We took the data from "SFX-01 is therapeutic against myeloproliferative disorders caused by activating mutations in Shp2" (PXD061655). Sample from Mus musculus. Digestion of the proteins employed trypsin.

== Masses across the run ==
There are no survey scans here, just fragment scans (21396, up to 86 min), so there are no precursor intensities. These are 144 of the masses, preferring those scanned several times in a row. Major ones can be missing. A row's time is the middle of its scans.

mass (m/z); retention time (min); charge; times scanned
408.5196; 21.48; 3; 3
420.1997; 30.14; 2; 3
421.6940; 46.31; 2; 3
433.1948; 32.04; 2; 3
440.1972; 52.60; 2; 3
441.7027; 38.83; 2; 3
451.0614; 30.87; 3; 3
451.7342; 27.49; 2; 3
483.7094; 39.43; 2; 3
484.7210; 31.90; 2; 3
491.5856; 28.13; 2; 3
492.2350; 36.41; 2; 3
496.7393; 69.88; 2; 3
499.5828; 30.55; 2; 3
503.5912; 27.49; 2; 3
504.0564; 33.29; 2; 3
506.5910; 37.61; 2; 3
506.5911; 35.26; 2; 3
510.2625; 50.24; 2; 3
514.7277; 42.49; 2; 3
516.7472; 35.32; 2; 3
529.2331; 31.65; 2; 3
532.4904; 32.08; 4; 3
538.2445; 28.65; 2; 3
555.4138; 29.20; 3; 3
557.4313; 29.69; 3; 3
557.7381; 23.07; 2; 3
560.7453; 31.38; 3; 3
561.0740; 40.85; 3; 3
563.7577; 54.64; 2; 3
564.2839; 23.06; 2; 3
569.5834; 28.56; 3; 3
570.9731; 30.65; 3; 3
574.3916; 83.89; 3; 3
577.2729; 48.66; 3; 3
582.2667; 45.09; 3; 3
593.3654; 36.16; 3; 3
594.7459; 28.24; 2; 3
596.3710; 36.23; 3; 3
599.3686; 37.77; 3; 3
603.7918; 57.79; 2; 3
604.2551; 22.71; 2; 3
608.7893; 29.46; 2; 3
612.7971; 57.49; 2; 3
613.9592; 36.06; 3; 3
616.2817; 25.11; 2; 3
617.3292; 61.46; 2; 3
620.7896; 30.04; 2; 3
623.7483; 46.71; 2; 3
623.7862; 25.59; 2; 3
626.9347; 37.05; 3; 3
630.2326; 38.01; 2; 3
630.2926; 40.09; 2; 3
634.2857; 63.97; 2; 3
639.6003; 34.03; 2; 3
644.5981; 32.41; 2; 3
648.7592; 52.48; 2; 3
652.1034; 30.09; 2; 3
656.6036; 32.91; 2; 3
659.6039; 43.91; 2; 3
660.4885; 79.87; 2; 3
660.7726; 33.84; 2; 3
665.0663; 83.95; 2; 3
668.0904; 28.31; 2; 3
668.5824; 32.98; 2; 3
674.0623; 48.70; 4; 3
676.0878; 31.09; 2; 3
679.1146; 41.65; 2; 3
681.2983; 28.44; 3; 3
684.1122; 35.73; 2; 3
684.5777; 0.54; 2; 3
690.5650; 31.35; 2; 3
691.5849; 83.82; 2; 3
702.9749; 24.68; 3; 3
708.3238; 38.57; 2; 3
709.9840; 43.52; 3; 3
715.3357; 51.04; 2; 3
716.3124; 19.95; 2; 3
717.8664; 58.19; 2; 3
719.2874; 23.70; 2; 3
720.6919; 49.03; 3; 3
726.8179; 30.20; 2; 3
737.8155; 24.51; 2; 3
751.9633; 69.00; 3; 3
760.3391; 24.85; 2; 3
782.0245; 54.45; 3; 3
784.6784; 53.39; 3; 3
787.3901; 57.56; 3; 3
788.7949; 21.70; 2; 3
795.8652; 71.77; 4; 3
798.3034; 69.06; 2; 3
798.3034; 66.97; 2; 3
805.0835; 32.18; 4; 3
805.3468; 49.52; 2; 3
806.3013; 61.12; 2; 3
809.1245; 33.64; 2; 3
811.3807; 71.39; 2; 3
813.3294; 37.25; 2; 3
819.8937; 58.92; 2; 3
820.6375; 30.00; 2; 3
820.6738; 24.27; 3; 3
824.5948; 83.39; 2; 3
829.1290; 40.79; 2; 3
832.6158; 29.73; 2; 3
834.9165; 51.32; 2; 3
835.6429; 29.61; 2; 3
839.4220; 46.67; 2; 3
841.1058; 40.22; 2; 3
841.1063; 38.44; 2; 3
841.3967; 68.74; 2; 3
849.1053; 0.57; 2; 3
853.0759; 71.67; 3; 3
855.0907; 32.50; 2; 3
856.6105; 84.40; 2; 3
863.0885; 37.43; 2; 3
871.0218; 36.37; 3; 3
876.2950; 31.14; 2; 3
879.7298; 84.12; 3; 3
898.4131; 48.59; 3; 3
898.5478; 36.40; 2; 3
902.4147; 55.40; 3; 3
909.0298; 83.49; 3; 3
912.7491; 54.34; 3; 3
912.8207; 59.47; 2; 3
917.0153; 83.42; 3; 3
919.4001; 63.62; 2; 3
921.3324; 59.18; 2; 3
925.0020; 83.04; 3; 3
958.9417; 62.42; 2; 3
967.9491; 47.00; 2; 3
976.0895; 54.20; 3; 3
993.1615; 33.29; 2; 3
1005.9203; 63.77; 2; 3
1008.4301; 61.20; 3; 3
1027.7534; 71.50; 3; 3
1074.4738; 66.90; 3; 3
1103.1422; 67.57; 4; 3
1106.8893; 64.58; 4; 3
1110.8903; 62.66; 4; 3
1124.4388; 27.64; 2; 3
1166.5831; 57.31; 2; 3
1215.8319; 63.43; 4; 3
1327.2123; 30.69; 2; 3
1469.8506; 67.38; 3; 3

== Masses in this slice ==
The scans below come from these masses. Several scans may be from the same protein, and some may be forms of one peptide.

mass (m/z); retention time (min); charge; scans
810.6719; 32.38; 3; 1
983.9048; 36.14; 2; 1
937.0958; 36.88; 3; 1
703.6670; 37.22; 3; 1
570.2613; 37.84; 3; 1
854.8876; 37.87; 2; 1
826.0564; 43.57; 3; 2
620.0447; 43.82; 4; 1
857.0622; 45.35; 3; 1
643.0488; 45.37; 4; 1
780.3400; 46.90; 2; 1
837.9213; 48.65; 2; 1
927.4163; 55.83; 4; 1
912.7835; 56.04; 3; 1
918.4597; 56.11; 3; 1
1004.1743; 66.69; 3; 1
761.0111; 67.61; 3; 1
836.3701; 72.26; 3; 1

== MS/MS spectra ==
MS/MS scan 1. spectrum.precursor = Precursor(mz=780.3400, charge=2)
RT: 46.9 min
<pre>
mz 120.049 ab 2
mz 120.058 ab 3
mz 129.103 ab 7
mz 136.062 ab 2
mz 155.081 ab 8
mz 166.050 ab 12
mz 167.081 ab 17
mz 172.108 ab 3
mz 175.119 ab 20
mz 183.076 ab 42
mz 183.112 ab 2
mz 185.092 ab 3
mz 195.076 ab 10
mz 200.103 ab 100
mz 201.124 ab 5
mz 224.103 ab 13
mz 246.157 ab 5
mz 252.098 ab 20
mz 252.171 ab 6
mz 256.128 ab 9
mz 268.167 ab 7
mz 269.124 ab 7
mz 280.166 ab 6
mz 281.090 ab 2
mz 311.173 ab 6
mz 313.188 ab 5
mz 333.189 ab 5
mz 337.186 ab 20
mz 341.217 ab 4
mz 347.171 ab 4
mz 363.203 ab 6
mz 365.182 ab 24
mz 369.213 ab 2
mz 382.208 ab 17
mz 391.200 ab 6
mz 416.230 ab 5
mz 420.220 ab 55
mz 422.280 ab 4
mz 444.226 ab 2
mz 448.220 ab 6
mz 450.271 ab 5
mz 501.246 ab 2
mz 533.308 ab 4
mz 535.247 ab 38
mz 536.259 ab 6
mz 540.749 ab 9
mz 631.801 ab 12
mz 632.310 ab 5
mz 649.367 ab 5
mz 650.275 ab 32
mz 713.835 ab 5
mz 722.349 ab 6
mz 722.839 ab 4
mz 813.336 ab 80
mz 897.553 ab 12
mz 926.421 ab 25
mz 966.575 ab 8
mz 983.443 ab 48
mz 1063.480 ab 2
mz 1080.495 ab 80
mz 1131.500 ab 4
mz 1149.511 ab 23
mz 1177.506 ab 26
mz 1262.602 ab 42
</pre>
Assignment: AQLS(+79.97)PGLYDDSSAR
Est. probability: 99%
From: Nuclear receptor corepressor 1 (Ncor1, Q60974)
Peak assignments:
m/z 155.081: internal PG
m/z 172.108: a2
m/z 175.119: y1
m/z 183.076: b2-NH3
m/z 200.103: b2
m/z 246.157: y2
m/z 268.167: internal PGL
m/z 281.090: internal LS(+79.97)
m/z 313.188: b3
m/z 333.189: y3
m/z 382.208: b4-H3PO4
m/z 420.220: y4
m/z 535.247: y5
m/z 540.749: y10^2+
m/z 631.801: y12-H3PO4^2+
m/z 649.367: b7-H3PO4
m/z 650.275: y6
m/z 813.336: y7
m/z 926.421: y8
m/z 983.443: y9
m/z 1080.495: y10
m/z 1149.511: y11-H3PO4
m/z 1262.602: y12-H3PO4

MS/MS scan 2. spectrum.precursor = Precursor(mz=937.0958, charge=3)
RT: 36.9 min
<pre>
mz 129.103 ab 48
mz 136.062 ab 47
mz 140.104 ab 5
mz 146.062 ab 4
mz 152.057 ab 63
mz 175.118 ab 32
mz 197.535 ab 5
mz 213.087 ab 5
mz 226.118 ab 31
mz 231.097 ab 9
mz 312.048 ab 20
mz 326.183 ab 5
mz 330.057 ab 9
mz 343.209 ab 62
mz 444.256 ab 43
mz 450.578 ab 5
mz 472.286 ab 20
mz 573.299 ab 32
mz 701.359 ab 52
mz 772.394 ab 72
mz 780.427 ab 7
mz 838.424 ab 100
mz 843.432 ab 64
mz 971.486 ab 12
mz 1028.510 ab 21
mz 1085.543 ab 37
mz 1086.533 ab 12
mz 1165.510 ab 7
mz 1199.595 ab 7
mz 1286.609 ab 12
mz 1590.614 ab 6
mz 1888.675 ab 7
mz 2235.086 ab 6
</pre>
Assignment: DKKPS(+79.97)LEGVEETESNGGQAAQETPAR picked at isotope +1
Est. probability: 80%
Could also be: DKKPSLEGVEET(+79.97)ESNGGQAAQETPAR picked at isotope +1 (10%)
Positional isomers that this scan does not fully resolve.
From: Unconventional myosin-IXb (Myo9b, Q9QY06)
Peak assignments, assuming the first:
m/z 175.118: y1
m/z 213.087: internal ET-H2O
m/z 226.118: b2-H2O
m/z 231.097: internal ET
m/z 326.183: y3-NH3
m/z 343.209: y3
m/z 444.256: y4
m/z 573.299: y5
m/z 701.359: y6
m/z 772.394: y7
m/z 780.427: b7-H3PO4
m/z 843.432: y8
m/z 971.486: y9
m/z 1028.510: y10
m/z 1085.543: y11
m/z 1286.609: y13

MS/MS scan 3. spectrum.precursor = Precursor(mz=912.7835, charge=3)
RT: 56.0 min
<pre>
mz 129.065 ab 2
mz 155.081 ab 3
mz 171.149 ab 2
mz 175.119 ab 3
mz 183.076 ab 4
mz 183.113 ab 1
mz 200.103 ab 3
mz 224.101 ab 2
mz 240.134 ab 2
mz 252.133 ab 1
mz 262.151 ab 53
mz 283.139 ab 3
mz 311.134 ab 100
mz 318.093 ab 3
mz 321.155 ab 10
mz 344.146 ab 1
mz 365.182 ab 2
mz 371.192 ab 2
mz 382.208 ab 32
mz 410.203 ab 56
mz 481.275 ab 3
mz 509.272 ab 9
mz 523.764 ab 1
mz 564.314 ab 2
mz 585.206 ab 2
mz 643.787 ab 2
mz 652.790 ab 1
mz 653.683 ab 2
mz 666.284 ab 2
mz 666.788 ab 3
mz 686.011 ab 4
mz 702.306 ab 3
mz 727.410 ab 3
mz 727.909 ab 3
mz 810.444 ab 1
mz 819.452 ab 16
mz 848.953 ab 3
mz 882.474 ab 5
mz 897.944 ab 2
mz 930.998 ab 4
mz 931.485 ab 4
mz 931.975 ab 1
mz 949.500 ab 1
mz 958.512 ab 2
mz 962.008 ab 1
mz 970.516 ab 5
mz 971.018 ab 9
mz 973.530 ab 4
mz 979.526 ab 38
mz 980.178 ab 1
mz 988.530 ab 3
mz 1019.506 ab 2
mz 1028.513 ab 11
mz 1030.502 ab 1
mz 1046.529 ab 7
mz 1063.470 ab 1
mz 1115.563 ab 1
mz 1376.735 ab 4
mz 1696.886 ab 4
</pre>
Assignment: (-17.03)-QAQVVGDPPGS(+79.97)PSPVQRPTTLALDSR
Est. probability: 80%
Could also be: (-17.03)-QAQVVGDPPGSPS(+79.97)PVQRPTTLALDSR (10%)
Positional isomers that this scan does not fully resolve.
From: Unconventional myosin-IXb (Myo9b, Q9QY06)
Peak assignments, assuming the first:
m/z 155.081: a2
m/z 175.119: y1
m/z 183.076: b2
m/z 200.103: internal AQ
m/z 252.133: internal PPG
m/z 262.151: y2
m/z 283.139: a3
m/z 311.134: b3
m/z 371.192: internal VVGD
m/z 382.208: a4
m/z 410.203: b4
m/z 481.275: a5
m/z 509.272: b5
m/z 727.410: y13^2+
m/z 727.909: y13^2+ isotope
m/z 810.444: y15-H2O^2+
m/z 819.452: y15^2+
m/z 882.474: y17-H3PO4^2+
m/z 930.998: y18-H3PO4^2+
m/z 973.530: y9
m/z 979.526: y19-H3PO4^2+
m/z 1019.506: y19-H2O^2+
m/z 1028.513: y19^2+

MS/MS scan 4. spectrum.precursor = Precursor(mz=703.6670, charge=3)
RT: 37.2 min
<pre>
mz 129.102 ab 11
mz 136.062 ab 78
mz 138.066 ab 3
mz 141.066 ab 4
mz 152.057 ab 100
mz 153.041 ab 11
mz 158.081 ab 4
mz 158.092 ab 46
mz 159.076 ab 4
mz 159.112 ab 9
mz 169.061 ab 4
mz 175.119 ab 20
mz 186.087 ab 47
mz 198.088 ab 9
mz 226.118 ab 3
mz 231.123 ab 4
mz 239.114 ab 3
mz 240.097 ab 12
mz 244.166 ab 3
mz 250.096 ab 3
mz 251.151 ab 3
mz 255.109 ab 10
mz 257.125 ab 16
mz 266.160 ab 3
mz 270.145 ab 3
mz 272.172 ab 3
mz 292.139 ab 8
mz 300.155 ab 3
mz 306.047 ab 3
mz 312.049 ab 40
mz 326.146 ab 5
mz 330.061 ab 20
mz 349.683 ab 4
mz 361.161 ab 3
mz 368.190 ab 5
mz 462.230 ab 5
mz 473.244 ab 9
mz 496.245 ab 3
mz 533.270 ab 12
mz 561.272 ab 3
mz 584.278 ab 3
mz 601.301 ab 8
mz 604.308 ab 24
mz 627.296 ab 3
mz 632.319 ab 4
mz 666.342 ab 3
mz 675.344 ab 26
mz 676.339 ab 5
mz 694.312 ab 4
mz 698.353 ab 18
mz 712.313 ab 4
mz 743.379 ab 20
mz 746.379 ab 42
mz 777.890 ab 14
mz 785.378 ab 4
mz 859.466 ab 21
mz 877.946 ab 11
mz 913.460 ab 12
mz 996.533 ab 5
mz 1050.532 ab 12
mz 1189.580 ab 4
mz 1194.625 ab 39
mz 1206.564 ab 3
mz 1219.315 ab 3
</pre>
Assignment: NAASLS(+79.97)PGHPTHLAAAASAER
Est. probability: 99%
From: Nuclear receptor corepressor 1 (Ncor1, Q60974)
Peak assignments:
m/z 141.066: internal AS-H2O
m/z 158.092: a2
m/z 159.076: internal AS
m/z 169.061: b2-NH3
m/z 175.119: y1
m/z 186.087: b2
m/z 239.114: b3-H2O
m/z 240.097: b3-NH3
m/z 251.151: internal HL
m/z 257.125: b3
m/z 292.139: internal PGH
m/z 326.146: b4-H2O
m/z 462.230: y4
m/z 533.270: y5
m/z 604.308: y6
m/z 627.296: internal PGHPTH
m/z 666.342: y13^2+
m/z 675.344: y7
m/z 743.379: y15^2+
m/z 746.379: y8
m/z 777.890: y16-H3PO4^2+
m/z 859.466: y9
m/z 877.946: y18-H3PO4^2+
m/z 913.460: y19-H3PO4^2+
m/z 996.533: y10
m/z 1194.625: y12

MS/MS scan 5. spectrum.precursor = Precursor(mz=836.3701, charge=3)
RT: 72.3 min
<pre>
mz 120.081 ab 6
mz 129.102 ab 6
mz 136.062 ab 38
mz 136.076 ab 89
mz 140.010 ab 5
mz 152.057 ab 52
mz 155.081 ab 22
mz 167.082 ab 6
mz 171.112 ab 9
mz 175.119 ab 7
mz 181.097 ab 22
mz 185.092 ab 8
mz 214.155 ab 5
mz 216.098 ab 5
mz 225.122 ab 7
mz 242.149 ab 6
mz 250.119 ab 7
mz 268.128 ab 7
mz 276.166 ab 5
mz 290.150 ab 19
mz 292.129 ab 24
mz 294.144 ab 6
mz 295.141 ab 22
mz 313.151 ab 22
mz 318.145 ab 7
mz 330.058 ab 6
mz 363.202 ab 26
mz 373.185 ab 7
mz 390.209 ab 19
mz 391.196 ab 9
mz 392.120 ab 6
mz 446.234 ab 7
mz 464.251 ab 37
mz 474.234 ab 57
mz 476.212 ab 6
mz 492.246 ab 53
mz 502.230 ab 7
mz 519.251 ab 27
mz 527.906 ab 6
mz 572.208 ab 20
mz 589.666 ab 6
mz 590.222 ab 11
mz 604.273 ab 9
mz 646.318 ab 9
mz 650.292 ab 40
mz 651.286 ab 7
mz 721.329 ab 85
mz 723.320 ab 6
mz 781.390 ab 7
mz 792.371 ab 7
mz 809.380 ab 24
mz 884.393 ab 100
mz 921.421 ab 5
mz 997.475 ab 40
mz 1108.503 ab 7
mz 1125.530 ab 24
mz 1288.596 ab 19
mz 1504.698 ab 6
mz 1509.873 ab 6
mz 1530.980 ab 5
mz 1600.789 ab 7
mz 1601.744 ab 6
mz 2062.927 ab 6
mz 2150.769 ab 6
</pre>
Assignment: (-17.03)-QLS(+79.97)PTPGYPSQYQLYAMENTR
Est. probability: 98%
From: Nuclear receptor corepressor 1 (Ncor1, Q60974)
Peak assignments:
m/z 136.076: imm. Y
m/z 155.081: internal PG
m/z 167.082: internal PS-H2O
m/z 175.119: y1
m/z 185.092: internal PS
m/z 214.155: internal QL-CO
m/z 216.098: internal SQ
m/z 225.122: b2
m/z 242.149: internal QL
m/z 276.166: y2
m/z 292.129: internal QY
m/z 294.144: b3-H3PO4
m/z 295.141: internal PSQ-H2O
m/z 313.151: internal PSQ
m/z 318.145: internal PGY
m/z 373.185: y3-NH3
m/z 390.209: y3
m/z 391.196: b4-H3PO4
m/z 392.120: b3
m/z 476.212: internal YPSQ
m/z 492.246: b5-H3PO4
m/z 502.230: y4-NH3
m/z 519.251: y4
m/z 572.208: b5-H2O
m/z 590.222: b5
m/z 604.273: internal PSQYQ
m/z 646.318: b7-H3PO4
m/z 650.292: y5
m/z 721.329: y6
m/z 809.380: b8-H3PO4
m/z 884.393: y7
m/z 997.475: y8
m/z 1108.503: y9-NH3
m/z 1125.530: y9
m/z 1288.596: y10

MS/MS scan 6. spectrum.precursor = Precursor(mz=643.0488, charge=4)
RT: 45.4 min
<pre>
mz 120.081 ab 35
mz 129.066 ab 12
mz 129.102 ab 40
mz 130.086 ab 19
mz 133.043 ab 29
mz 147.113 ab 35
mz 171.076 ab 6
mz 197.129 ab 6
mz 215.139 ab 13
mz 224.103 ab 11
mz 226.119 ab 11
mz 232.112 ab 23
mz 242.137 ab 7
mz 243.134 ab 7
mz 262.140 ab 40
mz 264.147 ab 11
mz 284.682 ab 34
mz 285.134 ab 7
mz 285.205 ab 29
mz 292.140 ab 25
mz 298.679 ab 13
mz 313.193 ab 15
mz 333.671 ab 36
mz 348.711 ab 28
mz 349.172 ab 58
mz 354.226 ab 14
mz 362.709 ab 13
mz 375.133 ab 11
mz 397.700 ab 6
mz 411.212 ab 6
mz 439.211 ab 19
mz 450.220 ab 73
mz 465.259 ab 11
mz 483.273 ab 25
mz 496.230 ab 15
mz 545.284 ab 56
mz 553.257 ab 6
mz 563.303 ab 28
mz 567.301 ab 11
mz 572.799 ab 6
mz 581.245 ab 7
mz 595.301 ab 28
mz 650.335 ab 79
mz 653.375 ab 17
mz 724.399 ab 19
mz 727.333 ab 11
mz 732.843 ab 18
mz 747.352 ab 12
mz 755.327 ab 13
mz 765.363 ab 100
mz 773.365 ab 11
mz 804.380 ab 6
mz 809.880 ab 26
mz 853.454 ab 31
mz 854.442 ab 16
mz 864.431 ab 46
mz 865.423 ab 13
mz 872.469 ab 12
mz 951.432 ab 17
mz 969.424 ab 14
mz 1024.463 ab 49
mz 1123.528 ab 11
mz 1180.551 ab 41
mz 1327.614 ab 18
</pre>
Assignment: RKS(+79.97)ELGAEPGHFGVC(+57.02)VDSLTSDK
Est. probability: 99%
From: Unconventional myosin-IXb (Myo9b, Q9QY06)
Peak assignments:
m/z 120.081: imm. F
m/z 129.066: internal GA
m/z 129.102: y1-H2O
m/z 130.086: y1-NH3
m/z 133.043: imm. C(cam)
m/z 147.113: y1
m/z 197.129: internal LT-H2O
m/z 215.139: internal LT
m/z 232.112: b5^3+
m/z 242.137: b4-H3PO4^2+
m/z 243.134: internal EL
m/z 262.140: y2
m/z 285.134: internal HF
m/z 285.205: b2
m/z 292.140: internal PGH
m/z 298.679: b5-H3PO4^2+
m/z 349.172: y3
m/z 354.226: b3-H3PO4
m/z 362.709: b7-H3PO4^2+
m/z 375.133: internal C(+57.02)VD
m/z 439.211: internal PGHF
m/z 450.220: y4
m/z 483.273: b4-H3PO4
m/z 496.230: internal PGHFG
m/z 553.257: b10^2+
m/z 563.303: y5
m/z 572.799: b11-H3PO4^2+
m/z 581.245: b4
m/z 595.301: internal PGHFGV
m/z 650.335: y6
m/z 653.375: b6-H3PO4
m/z 732.843: y13^2+
m/z 747.352: y7-H2O
m/z 765.363: y7
m/z 773.365: b14^2+
m/z 804.380: b7-H2O
m/z 809.880: y15^2+
m/z 853.454: b8-H3PO4
m/z 864.431: y8
m/z 951.432: b8
m/z 1024.463: y9
m/z 1123.528: y10
m/z 1180.551: y11
m/z 1327.614: y12

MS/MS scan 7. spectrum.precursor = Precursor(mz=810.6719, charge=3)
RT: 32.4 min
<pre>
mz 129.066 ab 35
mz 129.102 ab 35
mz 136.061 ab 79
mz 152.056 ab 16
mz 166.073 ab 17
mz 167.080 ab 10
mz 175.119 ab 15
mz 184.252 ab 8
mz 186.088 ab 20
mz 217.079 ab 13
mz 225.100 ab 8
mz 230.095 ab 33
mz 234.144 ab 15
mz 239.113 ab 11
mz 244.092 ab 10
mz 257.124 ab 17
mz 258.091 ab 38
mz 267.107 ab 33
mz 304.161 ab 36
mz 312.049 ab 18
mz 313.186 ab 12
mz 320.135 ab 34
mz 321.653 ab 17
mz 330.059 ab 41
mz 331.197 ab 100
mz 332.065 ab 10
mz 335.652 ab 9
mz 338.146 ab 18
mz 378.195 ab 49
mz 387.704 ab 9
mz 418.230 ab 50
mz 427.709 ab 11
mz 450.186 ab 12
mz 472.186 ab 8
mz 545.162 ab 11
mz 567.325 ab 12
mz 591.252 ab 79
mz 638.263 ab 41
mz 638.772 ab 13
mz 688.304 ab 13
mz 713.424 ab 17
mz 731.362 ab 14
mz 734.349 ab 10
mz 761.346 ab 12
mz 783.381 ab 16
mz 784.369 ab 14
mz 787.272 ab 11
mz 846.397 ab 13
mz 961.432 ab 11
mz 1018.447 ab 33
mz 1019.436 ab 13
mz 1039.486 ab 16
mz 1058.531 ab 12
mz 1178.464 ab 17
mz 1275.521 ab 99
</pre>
Assignment: HEAPSS(+79.97)PLAGQPC(+57.02)GDDQNASPSK
Est. probability: 75%
Could also be: HEAPS(+79.97)SPLAGQPC(+57.02)GDDQNASPSK (20%)
Positional isomers that this scan does not fully resolve.
From: a variant or close relative of Nuclear receptor corepressor 1 (Ncor1, Q60974)
Peak assignments, assuming the first:
m/z 129.066: internal AG
m/z 129.102: y1-H2O
m/z 186.088: internal GQ
m/z 230.095: internal PC(+57.02)-CO
m/z 234.144: y2
m/z 239.113: a2
m/z 244.092: internal DQ
m/z 257.124: internal AGQ
m/z 258.091: internal PC(+57.02)
m/z 267.107: b2
m/z 313.186: y3-H2O
m/z 320.135: b3-H2O
m/z 331.197: y3
m/z 338.146: b3
m/z 418.230: y4
m/z 450.186: b8^2+
m/z 545.162: internal PC(+57.02)GDD
m/z 591.252: b6-H3PO4
m/z 638.263: y12^2+
m/z 688.304: b7-H3PO4
m/z 731.362: y7
m/z 846.397: y8
m/z 961.432: y9
m/z 1018.447: y10
m/z 1178.464: y11
m/z 1275.521: y12

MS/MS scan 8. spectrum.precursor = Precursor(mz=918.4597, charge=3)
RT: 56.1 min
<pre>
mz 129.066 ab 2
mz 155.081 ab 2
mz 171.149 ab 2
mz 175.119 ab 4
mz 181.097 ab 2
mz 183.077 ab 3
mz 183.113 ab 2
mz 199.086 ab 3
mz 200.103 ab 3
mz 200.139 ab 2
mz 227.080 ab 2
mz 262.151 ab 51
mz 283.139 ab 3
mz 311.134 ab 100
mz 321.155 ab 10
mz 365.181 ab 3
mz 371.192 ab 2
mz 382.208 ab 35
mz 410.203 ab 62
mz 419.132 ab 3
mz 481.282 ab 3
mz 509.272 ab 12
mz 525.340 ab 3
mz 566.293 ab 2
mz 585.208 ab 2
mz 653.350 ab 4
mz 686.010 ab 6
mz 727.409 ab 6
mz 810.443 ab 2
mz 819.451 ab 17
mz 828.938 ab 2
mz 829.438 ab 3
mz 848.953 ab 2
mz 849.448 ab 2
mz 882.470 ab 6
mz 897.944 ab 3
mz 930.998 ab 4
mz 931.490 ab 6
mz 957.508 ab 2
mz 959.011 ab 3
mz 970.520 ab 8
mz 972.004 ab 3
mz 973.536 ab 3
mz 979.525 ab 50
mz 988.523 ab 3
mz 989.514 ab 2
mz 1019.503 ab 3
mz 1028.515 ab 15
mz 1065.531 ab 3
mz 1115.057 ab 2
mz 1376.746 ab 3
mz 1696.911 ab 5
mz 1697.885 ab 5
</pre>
Assignment: QAQVVGDPPGS(+79.97)PSPVQRPTTLALDSR
Est. probability: 80%
Could also be: QAQVVGDPPGSPS(+79.97)PVQRPTTLALDSR (5%)
Positional isomers that this scan does not fully resolve.
From: Unconventional myosin-IXb (Myo9b, Q9QY06)
Peak assignments, assuming the first:
m/z 155.081: internal PG
m/z 175.119: y1
m/z 183.077: b2-NH3
m/z 200.103: b2
m/z 262.151: y2
m/z 311.134: b3-NH3
m/z 371.192: internal VVGD
m/z 410.203: b4-NH3
m/z 419.132: internal PPGS(+79.97)
m/z 509.272: b5-NH3
m/z 566.293: b6-NH3
m/z 727.409: y13^2+
m/z 810.443: y15-H2O^2+
m/z 819.451: y15^2+
m/z 882.470: y17-H3PO4^2+
m/z 930.998: y18-H3PO4^2+
m/z 973.536: y9
m/z 979.525: y19-H3PO4^2+
m/z 1019.503: y19-H2O^2+
m/z 1028.515: y19^2+

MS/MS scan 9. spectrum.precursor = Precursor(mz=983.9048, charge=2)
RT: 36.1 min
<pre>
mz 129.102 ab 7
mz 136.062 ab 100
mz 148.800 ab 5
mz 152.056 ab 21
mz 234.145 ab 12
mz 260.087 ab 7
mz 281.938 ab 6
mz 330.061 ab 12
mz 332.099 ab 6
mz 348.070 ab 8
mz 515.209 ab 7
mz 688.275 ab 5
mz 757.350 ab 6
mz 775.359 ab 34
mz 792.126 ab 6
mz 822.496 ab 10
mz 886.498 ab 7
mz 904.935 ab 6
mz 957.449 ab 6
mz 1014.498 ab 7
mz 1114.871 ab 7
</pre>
Assignment: SGDPSAGPDAGLS(+79.97)PGSQGDSK
Est. probability: 90%
From: Unconventional myosin-IXb (Myo9b, Q9QY06)
Peak assignments:
m/z 129.102: y1-H2O
m/z 234.145: y2
m/z 260.087: b3
m/z 515.209: b6
m/z 757.350: y8-H2O
m/z 775.359: y8
m/z 957.449: y10-H3PO4
m/z 1014.498: y11-H3PO4

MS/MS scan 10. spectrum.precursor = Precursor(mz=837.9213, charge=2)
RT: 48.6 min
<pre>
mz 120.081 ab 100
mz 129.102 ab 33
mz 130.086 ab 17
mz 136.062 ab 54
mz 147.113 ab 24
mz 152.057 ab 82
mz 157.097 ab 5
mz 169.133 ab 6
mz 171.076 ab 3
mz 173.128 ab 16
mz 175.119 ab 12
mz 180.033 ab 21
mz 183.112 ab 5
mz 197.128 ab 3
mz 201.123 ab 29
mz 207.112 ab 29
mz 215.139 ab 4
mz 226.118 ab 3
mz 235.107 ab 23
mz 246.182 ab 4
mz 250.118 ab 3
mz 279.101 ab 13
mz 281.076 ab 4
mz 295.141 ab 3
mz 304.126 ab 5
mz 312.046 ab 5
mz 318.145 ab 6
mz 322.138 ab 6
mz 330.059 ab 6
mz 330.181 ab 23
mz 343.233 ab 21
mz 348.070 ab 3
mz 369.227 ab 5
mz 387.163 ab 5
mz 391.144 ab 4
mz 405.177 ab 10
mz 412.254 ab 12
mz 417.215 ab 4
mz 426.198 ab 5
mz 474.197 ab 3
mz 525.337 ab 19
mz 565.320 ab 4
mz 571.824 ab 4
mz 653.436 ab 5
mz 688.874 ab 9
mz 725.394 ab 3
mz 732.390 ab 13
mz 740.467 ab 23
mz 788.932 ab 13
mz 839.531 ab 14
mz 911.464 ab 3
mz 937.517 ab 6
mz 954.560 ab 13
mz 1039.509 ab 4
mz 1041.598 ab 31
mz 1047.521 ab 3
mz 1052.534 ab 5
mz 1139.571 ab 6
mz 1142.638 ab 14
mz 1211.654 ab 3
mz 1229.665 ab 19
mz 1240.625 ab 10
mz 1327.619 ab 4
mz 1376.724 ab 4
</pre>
Assignment: ISFSTSDVSKLS(+79.97)PVK
Est. probability: 99%
From: a variant or close relative of Unconventional myosin-IXb (Myo9b, Q9QY06)
Peak assignments:
m/z 120.081: imm. F
m/z 129.102: y1-H2O
m/z 130.086: y1-NH3
m/z 147.113: y1
m/z 169.133: internal PV-CO
m/z 173.128: a2
m/z 183.112: b2-H2O
m/z 197.128: internal PV
m/z 201.123: b2
m/z 207.112: internal SF-CO
m/z 235.107: internal SF
m/z 246.182: y2
m/z 322.138: internal SFS
m/z 330.181: b3-H2O
m/z 343.233: y3
m/z 391.144: internal STSD
m/z 412.254: y4-H3PO4
m/z 417.215: b4-H2O
m/z 525.337: y5-H3PO4
m/z 571.824: y11-H3PO4^2+
m/z 653.436: y6-H3PO4
m/z 688.874: y13-H3PO4^2+
m/z 732.390: y14-H3PO4^2+
m/z 740.467: y7-H3PO4
m/z 788.932: prec-H3PO4^2+
m/z 839.531: y8-H3PO4
m/z 937.517: y8
m/z 954.560: y9-H3PO4
m/z 1041.598: y10-H3PO4
m/z 1052.534: b10
m/z 1139.571: y10
m/z 1142.638: y11-H3PO4
m/z 1229.665: y12-H3PO4
m/z 1240.625: y11
m/z 1376.724: y13-H3PO4

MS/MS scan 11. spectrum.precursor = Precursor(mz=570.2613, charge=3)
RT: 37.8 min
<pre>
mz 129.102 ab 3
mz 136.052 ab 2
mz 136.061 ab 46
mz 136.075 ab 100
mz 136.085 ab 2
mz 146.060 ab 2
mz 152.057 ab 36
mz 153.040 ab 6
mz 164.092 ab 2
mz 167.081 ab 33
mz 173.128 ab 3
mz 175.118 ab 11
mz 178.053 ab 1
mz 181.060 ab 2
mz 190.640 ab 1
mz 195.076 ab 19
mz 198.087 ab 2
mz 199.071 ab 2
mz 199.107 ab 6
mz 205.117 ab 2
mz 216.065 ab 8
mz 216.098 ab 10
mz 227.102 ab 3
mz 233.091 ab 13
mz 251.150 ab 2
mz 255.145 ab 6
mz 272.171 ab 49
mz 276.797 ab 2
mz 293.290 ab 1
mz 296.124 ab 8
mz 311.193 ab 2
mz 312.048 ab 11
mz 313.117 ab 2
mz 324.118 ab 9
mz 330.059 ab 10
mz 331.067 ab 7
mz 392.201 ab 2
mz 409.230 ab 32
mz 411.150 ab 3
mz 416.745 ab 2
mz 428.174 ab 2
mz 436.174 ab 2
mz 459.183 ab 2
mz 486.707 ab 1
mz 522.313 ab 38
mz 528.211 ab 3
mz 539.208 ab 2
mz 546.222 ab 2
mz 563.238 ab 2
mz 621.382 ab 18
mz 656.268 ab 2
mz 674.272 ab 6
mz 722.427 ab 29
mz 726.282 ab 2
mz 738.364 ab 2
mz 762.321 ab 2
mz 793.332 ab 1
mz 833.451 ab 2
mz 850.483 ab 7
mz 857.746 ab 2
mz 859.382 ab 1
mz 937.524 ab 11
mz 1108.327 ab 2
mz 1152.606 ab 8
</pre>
Assignment: YS(+79.97)PESQSQTVLHPR
Est. probability: 99%
From: Nuclear receptor corepressor 1 (Ncor1, Q60974)
Peak assignments:
m/z 136.075: imm. Y
m/z 175.118: y1
m/z 198.087: internal SQ-H2O
m/z 199.107: internal PE-CO
m/z 205.117: y3^2+
m/z 216.098: internal SQ
m/z 227.102: internal PE
m/z 233.091: b2-H3PO4
m/z 251.150: internal LH
m/z 255.145: y2-NH3
m/z 272.171: y2
m/z 311.193: y5^2+
m/z 331.067: b2
m/z 392.201: y3-NH3
m/z 409.230: y3
m/z 416.745: y7-H2O^2+
m/z 459.183: b4-H3PO4
m/z 522.313: y4
m/z 546.222: b5-H3PO4
m/z 621.382: y5
m/z 674.272: b6-H3PO4
m/z 722.427: y6
m/z 833.451: y7-NH3
m/z 850.483: y7
m/z 937.524: y8
m/z 1152.606: y10

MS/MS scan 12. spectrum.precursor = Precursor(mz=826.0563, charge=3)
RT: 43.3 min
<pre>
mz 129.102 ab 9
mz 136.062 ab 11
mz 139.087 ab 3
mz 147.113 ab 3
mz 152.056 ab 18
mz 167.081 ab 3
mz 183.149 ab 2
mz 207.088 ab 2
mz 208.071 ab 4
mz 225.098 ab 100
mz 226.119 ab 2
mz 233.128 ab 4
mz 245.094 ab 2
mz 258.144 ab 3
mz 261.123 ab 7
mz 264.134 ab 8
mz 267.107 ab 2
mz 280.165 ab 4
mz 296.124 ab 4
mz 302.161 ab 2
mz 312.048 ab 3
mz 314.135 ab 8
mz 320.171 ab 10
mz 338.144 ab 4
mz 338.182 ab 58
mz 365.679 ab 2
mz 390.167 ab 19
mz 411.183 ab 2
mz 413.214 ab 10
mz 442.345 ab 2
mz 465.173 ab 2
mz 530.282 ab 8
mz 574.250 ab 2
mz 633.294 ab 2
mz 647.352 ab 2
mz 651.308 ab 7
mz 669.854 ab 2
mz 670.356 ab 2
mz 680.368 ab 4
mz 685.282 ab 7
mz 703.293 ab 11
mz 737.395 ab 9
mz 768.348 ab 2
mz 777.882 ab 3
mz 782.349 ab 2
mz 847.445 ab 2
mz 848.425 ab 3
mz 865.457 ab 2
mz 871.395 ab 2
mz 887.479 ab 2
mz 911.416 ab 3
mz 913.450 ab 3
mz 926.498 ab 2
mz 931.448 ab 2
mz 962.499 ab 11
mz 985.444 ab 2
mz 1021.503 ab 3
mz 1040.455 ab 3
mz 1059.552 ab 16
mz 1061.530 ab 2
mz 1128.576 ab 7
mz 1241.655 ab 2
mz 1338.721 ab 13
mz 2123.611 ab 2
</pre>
Assignment: SHIPSEPYEPIS(+79.97)PPQGPAVHEK
Est. probability: 99%
From: Nuclear receptor corepressor 1 (Ncor1, Q60974)
Peak assignments:
m/z 129.102: y1-H2O
m/z 147.113: y1
m/z 207.088: b2-H2O
m/z 225.098: b2
m/z 226.119: internal PQ
m/z 233.128: internal PY-CO
m/z 258.144: y2-H2O
m/z 261.123: internal PY
m/z 267.107: internal HE
m/z 296.124: internal PSE-H2O
m/z 314.135: internal PSE
m/z 320.171: b3-H2O
m/z 338.182: b3
m/z 365.679: b7-H2O^2+
m/z 390.167: internal EPY
m/z 413.214: y3
m/z 530.282: y10^2+
m/z 574.250: internal PSEPY
m/z 633.294: b6-H2O
m/z 651.308: b6
m/z 669.854: y13-H3PO4^2+
m/z 670.356: y13-H3PO4^2+ isotope
m/z 680.368: y6
m/z 703.293: internal PSEPYE
m/z 737.395: y7
m/z 847.445: y8-H2O
m/z 848.425: y8-NH3
m/z 865.457: y8
m/z 911.416: b8
m/z 962.499: y9
m/z 1040.455: b9
m/z 1059.552: y10
m/z 1128.576: y11-H3PO4
m/z 1241.655: y12-H3PO4
m/z 1338.721: y13-H3PO4

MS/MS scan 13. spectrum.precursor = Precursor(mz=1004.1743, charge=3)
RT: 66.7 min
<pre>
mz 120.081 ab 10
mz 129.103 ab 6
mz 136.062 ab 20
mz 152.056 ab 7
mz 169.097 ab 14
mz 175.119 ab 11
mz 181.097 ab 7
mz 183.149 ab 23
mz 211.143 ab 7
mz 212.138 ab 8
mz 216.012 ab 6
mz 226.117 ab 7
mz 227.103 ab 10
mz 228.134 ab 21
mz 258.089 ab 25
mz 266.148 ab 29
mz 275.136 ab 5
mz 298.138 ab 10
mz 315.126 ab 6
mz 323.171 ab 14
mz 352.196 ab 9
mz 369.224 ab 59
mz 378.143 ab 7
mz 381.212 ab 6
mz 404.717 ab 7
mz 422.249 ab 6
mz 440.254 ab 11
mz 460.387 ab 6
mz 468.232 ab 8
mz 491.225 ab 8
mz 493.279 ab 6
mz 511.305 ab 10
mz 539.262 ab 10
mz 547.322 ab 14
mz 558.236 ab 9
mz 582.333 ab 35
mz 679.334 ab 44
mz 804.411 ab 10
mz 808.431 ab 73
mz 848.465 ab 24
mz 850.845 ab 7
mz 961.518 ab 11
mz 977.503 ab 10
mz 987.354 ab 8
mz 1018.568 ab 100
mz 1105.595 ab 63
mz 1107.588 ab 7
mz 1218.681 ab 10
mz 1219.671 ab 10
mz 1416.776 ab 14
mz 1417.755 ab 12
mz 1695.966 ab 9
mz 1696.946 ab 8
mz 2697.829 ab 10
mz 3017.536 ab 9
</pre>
Assignment: GAVEGPPAPALPC(+57.02)PIS(+79.97)PTLSPLPEAAAPPR
Est. probability: 90%
From: Unconventional myosin-IXb (Myo9b, Q9QY06)
Peak assignments:
m/z 169.097: internal PA
m/z 175.119: y1
m/z 183.149: internal LP-CO
m/z 211.143: internal LP
m/z 227.103: internal PE
m/z 228.134: b3
m/z 258.089: internal PC(+57.02)
m/z 266.148: internal PPA
m/z 298.138: internal PEA
m/z 323.171: internal GPPA
m/z 352.196: y3-NH3
m/z 369.224: y3
m/z 378.143: internal PIS(+79.97)
m/z 404.717: y8^2+
m/z 422.249: y4-H2O
m/z 440.254: y4
m/z 511.305: y5
m/z 539.262: internal PALPC(+57.02)
m/z 547.322: internal PPAPAL
m/z 582.333: y6
m/z 679.334: b8
m/z 808.431: y8
m/z 848.465: y17-H3PO4^2+
m/z 1018.568: y10
m/z 1105.595: y11
m/z 1218.681: y12
m/z 1416.776: y14

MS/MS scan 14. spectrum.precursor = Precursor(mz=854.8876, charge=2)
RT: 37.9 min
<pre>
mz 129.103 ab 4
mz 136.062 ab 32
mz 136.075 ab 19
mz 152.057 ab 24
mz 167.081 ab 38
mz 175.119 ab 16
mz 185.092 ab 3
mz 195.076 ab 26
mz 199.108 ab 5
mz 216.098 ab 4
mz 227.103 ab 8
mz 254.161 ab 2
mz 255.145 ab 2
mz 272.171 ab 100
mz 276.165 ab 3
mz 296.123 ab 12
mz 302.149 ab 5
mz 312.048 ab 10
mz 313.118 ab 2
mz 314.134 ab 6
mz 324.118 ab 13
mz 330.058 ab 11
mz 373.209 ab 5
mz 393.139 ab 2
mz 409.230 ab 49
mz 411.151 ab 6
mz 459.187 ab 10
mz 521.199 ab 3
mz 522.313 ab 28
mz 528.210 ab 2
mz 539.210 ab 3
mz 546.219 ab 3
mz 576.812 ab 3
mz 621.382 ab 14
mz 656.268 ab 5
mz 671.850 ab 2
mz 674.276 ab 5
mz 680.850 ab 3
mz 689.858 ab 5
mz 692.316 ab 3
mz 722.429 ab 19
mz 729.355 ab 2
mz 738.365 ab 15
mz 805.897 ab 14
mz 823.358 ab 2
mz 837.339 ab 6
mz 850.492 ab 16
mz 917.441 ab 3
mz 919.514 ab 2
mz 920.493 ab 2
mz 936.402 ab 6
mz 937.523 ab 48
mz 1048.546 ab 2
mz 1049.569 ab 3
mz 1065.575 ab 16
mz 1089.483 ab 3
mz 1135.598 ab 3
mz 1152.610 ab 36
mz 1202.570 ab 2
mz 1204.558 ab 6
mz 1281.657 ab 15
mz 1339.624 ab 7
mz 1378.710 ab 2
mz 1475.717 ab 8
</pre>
Same neutral mass as scan 11, at another charge and at about the same time. The peaks in common include scan 11's y2, y3, y4, y5, y6, y7, y8 and y10.
Assignment: YS(+79.97)PESQSQTVLHPR
Est. probability: 99%
From: Nuclear receptor corepressor 1 (Ncor1, Q60974)
Peak assignments:
m/z 136.075: imm. Y
m/z 175.119: y1
m/z 199.108: internal PE-CO
m/z 216.098: internal SQ
m/z 227.103: internal PE
m/z 254.161: y2-H2O
m/z 255.145: y2-NH3
m/z 272.171: y2
m/z 296.123: internal PES-H2O
m/z 314.134: internal PES
m/z 409.230: y3
m/z 459.187: b4-H3PO4
m/z 522.313: y4
m/z 546.219: b5-H3PO4
m/z 576.812: y10^2+
m/z 621.382: y5
m/z 674.276: b6-H3PO4
m/z 680.850: y12-H2O^2+
m/z 689.858: y12^2+
m/z 722.429: y6
m/z 805.897: prec-H3PO4^2+
m/z 850.492: y7
m/z 919.514: y8-H2O
m/z 920.493: y8-NH3
m/z 937.523: y8
m/z 1048.546: y9-NH3
m/z 1065.575: y9
m/z 1089.483: b10-H3PO4
m/z 1135.598: y10-NH3
m/z 1152.610: y10
m/z 1202.570: b11-H3PO4
m/z 1281.657: y11
m/z 1339.624: b12-H3PO4
m/z 1378.710: y12

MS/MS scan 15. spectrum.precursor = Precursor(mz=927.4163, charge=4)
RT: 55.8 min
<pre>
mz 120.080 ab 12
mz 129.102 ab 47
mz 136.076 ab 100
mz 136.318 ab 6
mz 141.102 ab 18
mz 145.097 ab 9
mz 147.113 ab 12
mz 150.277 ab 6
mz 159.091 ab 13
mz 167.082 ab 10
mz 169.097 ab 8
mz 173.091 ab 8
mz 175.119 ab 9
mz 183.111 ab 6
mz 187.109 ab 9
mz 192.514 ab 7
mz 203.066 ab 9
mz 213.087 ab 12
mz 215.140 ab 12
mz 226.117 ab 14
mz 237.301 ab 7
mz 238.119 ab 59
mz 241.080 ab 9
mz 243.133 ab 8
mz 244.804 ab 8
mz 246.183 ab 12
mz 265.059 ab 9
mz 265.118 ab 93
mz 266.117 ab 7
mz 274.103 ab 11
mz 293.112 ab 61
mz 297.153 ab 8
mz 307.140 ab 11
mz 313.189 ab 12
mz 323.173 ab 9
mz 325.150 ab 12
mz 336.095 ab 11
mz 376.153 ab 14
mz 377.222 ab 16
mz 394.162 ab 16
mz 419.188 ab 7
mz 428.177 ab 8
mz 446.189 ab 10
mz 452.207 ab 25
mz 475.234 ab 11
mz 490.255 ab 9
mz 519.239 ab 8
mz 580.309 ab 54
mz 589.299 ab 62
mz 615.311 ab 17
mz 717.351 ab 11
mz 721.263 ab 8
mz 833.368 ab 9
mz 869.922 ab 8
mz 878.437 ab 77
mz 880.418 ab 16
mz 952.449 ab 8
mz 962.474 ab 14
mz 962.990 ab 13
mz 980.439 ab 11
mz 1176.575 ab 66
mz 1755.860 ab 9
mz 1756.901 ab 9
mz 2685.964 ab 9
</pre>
Assignment: YETASDAIEVIS(+79.97)PASS(+79.97)PAPPQEKPQAYQPDMVK picked at isotope +2
Est. probability: 55%
Could also be: YETASDAIEVIS(+79.97)PAS(+79.97)SPAPPQEKPQAYQPDMVK picked at isotope +2 (15%); YETAS(+79.97)DAIEVIS(+79.97)PASSPAPPQEKPQAYQPDMVK picked at isotope +2 (5%); YETASDAIEVISPAS(+79.97)S(+79.97)PAPPQEKPQAYQPDMVK picked at isotope +2 (5%)
Positional isomers that this scan does not fully resolve.
From: Nuclear receptor corepressor 1 (Ncor1, Q60974), if the peptide is right
Peak assignments, assuming the first:
m/z 129.102: y1-H2O
m/z 136.076: imm. Y
m/z 141.102: internal PA-CO
m/z 145.097: internal TA-CO
m/z 147.113: y1
m/z 169.097: internal PA
m/z 173.091: internal TA
m/z 203.066: internal SD
m/z 213.087: internal PD
m/z 215.140: internal IE-CO
m/z 226.117: internal PQ
m/z 238.119: y4-NH3^2+
m/z 243.133: internal IE
m/z 246.183: y2
m/z 265.059: internal S(+79.97)P
m/z 265.118: a2
m/z 274.103: internal ASD
m/z 293.112: b2
m/z 297.153: internal PQA
m/z 323.173: internal PPQ
m/z 336.095: internal S(+79.97)PA
m/z 376.153: b3-H2O
m/z 377.222: y3
m/z 394.162: b3
m/z 580.309: internal PPQEK
m/z 589.299: y5
m/z 717.351: y6
m/z 833.368: b8-H2O
m/z 869.922: y15-NH3^2+
m/z 878.437: y15^2+
m/z 880.418: y7
m/z 962.474: y17^2+
m/z 980.439: b9
m/z 1176.575: y10
m/z 1755.860: y15

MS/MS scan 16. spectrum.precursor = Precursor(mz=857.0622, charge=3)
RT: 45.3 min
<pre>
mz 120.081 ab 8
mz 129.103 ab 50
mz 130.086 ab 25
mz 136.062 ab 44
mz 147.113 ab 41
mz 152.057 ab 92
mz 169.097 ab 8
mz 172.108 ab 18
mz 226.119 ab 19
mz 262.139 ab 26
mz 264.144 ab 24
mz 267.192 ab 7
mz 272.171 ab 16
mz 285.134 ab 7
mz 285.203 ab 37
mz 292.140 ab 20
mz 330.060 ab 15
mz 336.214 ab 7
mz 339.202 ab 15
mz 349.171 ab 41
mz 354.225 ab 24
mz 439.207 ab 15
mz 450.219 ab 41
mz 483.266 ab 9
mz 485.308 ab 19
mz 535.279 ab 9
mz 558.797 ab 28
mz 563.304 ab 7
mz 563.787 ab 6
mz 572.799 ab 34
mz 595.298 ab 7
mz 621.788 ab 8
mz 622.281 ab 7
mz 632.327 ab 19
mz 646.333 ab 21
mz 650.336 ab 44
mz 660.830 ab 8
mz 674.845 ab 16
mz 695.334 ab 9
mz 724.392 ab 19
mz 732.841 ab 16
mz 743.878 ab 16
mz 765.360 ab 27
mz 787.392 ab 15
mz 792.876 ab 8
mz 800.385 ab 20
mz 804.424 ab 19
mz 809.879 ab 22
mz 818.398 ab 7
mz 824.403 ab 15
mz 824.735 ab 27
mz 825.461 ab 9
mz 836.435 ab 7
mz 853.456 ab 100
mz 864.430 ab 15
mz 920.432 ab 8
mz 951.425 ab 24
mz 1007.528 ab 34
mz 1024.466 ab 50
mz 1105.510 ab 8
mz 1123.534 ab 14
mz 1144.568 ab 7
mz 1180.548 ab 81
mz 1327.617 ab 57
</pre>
Same neutral mass as scan 6, at another charge and at about the same time. Recurring here: scan 6's y7, y8, y9, y10, y11, y12, y13^2+ and y15^2+.
Assignment: RKS(+79.97)ELGAEPGHFGVC(+57.02)VDSLTSDK
Est. probability: 99%
From: Unconventional myosin-IXb (Myo9b, Q9QY06)
Peak assignments:
m/z 120.081: imm. F
m/z 129.103: y1-H2O
m/z 130.086: y1-NH3
m/z 147.113: y1
m/z 262.139: y2
m/z 267.192: b2-H2O
m/z 285.134: internal HF
m/z 285.203: b2
m/z 292.140: internal PGH
m/z 349.171: y3
m/z 354.225: b3-H3PO4
m/z 439.207: internal PGHF
m/z 450.219: y4
m/z 483.266: b4-H3PO4
m/z 563.304: y5
m/z 572.799: b11-H3PO4^2+
m/z 595.298: internal PGHFGV
m/z 621.788: b11^2+
m/z 632.327: y6-H2O
m/z 646.333: b12-H3PO4^2+
m/z 650.336: y6
m/z 674.845: b13-H3PO4^2+
m/z 732.841: y13^2+
m/z 765.360: y7
m/z 809.879: y15^2+
m/z 824.403: prec-H3PO4^3+
m/z 824.735: prec-H3PO4^3+ isotope
m/z 853.456: b8-H3PO4
m/z 864.430: y8
m/z 951.425: b8
m/z 1007.528: b10-H3PO4
m/z 1024.466: y9
m/z 1105.510: b10
m/z 1123.534: y10
m/z 1180.548: y11
m/z 1327.617: y12

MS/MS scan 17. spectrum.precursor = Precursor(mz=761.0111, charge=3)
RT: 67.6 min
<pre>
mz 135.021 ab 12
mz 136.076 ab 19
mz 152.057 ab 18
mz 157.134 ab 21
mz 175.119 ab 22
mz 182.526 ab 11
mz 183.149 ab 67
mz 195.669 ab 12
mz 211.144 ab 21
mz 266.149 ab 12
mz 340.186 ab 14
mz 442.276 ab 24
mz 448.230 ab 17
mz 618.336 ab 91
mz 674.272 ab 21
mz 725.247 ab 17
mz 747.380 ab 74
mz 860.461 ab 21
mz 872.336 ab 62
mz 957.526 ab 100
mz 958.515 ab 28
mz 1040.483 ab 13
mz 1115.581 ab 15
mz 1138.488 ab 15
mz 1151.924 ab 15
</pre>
Assignment: (-17.03)-QGMSMRES(+79.97)PVSAPLEGLIC(+57.02)R
Est. probability: 85%
From: Nuclear receptor corepressor 1 (Ncor1, Q60974)
Peak assignments:
m/z 175.119: y1
m/z 183.149: internal PL-CO
m/z 211.144: internal PL
m/z 340.186: internal PLE
m/z 448.230: y3
m/z 618.336: y5
m/z 674.272: b6
m/z 747.380: y6
m/z 860.461: y7
m/z 872.336: b8-H3PO4
m/z 957.526: y8
m/z 1115.581: y10

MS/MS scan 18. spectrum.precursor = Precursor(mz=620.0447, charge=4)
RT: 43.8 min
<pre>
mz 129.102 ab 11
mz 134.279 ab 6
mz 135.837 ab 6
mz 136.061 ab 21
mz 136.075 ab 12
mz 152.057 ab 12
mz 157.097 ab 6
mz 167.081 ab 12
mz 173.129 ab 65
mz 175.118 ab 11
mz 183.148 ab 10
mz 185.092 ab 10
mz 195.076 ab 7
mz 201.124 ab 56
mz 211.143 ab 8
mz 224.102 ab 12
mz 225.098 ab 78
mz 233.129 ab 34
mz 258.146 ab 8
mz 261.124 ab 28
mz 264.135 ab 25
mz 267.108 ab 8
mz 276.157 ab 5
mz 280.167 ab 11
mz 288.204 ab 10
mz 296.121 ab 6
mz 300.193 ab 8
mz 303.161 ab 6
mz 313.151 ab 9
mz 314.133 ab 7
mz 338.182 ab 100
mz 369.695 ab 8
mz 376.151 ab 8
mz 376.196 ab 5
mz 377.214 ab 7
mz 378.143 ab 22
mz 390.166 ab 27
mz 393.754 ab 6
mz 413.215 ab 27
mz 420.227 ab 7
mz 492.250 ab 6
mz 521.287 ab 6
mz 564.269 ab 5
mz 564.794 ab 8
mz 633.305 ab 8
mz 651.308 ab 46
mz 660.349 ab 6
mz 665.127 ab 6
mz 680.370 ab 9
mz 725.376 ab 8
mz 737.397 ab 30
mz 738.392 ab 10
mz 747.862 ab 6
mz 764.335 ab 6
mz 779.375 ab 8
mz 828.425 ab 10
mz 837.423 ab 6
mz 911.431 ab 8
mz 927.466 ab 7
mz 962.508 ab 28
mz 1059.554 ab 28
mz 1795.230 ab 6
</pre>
Assignment: SHIPSEPYEPIS(+79.97)PPQGPAVHEK picked at isotope +1
Est. probability: 98%
From: Nuclear receptor corepressor 1 (Ncor1, Q60974)
Peak assignments:
m/z 129.102: y1-H2O
m/z 136.075: imm. Y
m/z 157.097: internal PS-CO
m/z 167.081: internal PS-H2O
m/z 183.148: internal IP-CO
m/z 185.092: internal PS
m/z 211.143: internal IP
m/z 225.098: b2
m/z 233.129: internal PY-CO
m/z 258.146: y2-H2O
m/z 261.124: internal PY
m/z 267.108: internal HE
m/z 276.157: y2
m/z 314.133: internal PSE
m/z 338.182: b3
m/z 378.143: internal PIS(+79.97)
m/z 390.166: internal EPY
m/z 413.215: y3
m/z 521.287: y10-H2O^2+
m/z 564.794: y11-H3PO4^2+
m/z 633.305: b6-H2O
m/z 651.308: b6
m/z 680.370: y6
m/z 737.397: y7
m/z 911.431: b8
m/z 962.508: y9
m/z 1059.554: y10

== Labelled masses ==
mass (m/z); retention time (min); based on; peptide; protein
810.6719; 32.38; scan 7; HEAPSS(+79.97)PLAGQPC(+57.02)GDDQNASPSK (site uncertain); a variant or close relative of Ncor1
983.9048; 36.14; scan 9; SGDPSAGPDAGLS(+79.97)PGSQGDSK; Myo9b
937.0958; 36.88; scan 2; DKKPS(+79.97)LEGVEETESNGGQAAQETPAR picked at isotope +1 (site uncertain); Myo9b
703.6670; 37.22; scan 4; NAASLS(+79.97)PGHPTHLAAAASAER; Ncor1
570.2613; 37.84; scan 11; YS(+79.97)PESQSQTVLHPR; Ncor1
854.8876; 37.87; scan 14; YS(+79.97)PESQSQTVLHPR; Ncor1
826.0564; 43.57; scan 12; SHIPSEPYEPIS(+79.97)PPQGPAVHEK; Ncor1
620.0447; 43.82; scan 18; SHIPSEPYEPIS(+79.97)PPQGPAVHEK picked at isotope +1; Ncor1
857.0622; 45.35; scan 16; RKS(+79.97)ELGAEPGHFGVC(+57.02)VDSLTSDK; Myo9b
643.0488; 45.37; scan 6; RKS(+79.97)ELGAEPGHFGVC(+57.02)VDSLTSDK; Myo9b
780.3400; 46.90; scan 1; AQLS(+79.97)PGLYDDSSAR; Ncor1
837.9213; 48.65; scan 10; ISFSTSDVSKLS(+79.97)PVK; a variant or close relative of Myo9b
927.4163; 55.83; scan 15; YETASDAIEVIS(+79.97)PASS(+79.97)PAPPQEKPQAYQPDMVK picked at isotope +2 (uncertain); Ncor1, if the peptide is right
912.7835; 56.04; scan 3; (-17.03)-QAQVVGDPPGS(+79.97)PSPVQRPTTLALDSR (site uncertain); Myo9b
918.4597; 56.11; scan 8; QAQVVGDPPGS(+79.97)PSPVQRPTTLALDSR (site uncertain); Myo9b
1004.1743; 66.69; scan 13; GAVEGPPAPALPC(+57.02)PIS(+79.97)PTLSPLPEAAAPPR; Myo9b
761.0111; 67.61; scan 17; (-17.03)-QGMSMRES(+79.97)PVSAPLEGLIC(+57.02)R; Ncor1
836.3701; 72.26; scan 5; (-17.03)-QLS(+79.97)PTPGYPSQYQLYAMENTR; Ncor1

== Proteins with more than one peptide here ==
- Scans 1, 4, 5, 7, 11, 12, 14, 17 and 18: 7 peptides of Nuclear receptor corepressor 1 (Ncor1, Q60974) or of its close relatives. Scan 15 may belong here too.
- Scans 2, 3, 6, 8, 9, 10, 13 and 16: 6 peptides of Unconventional myosin-IXb (Myo9b, Q9QY06) or of its close relatives.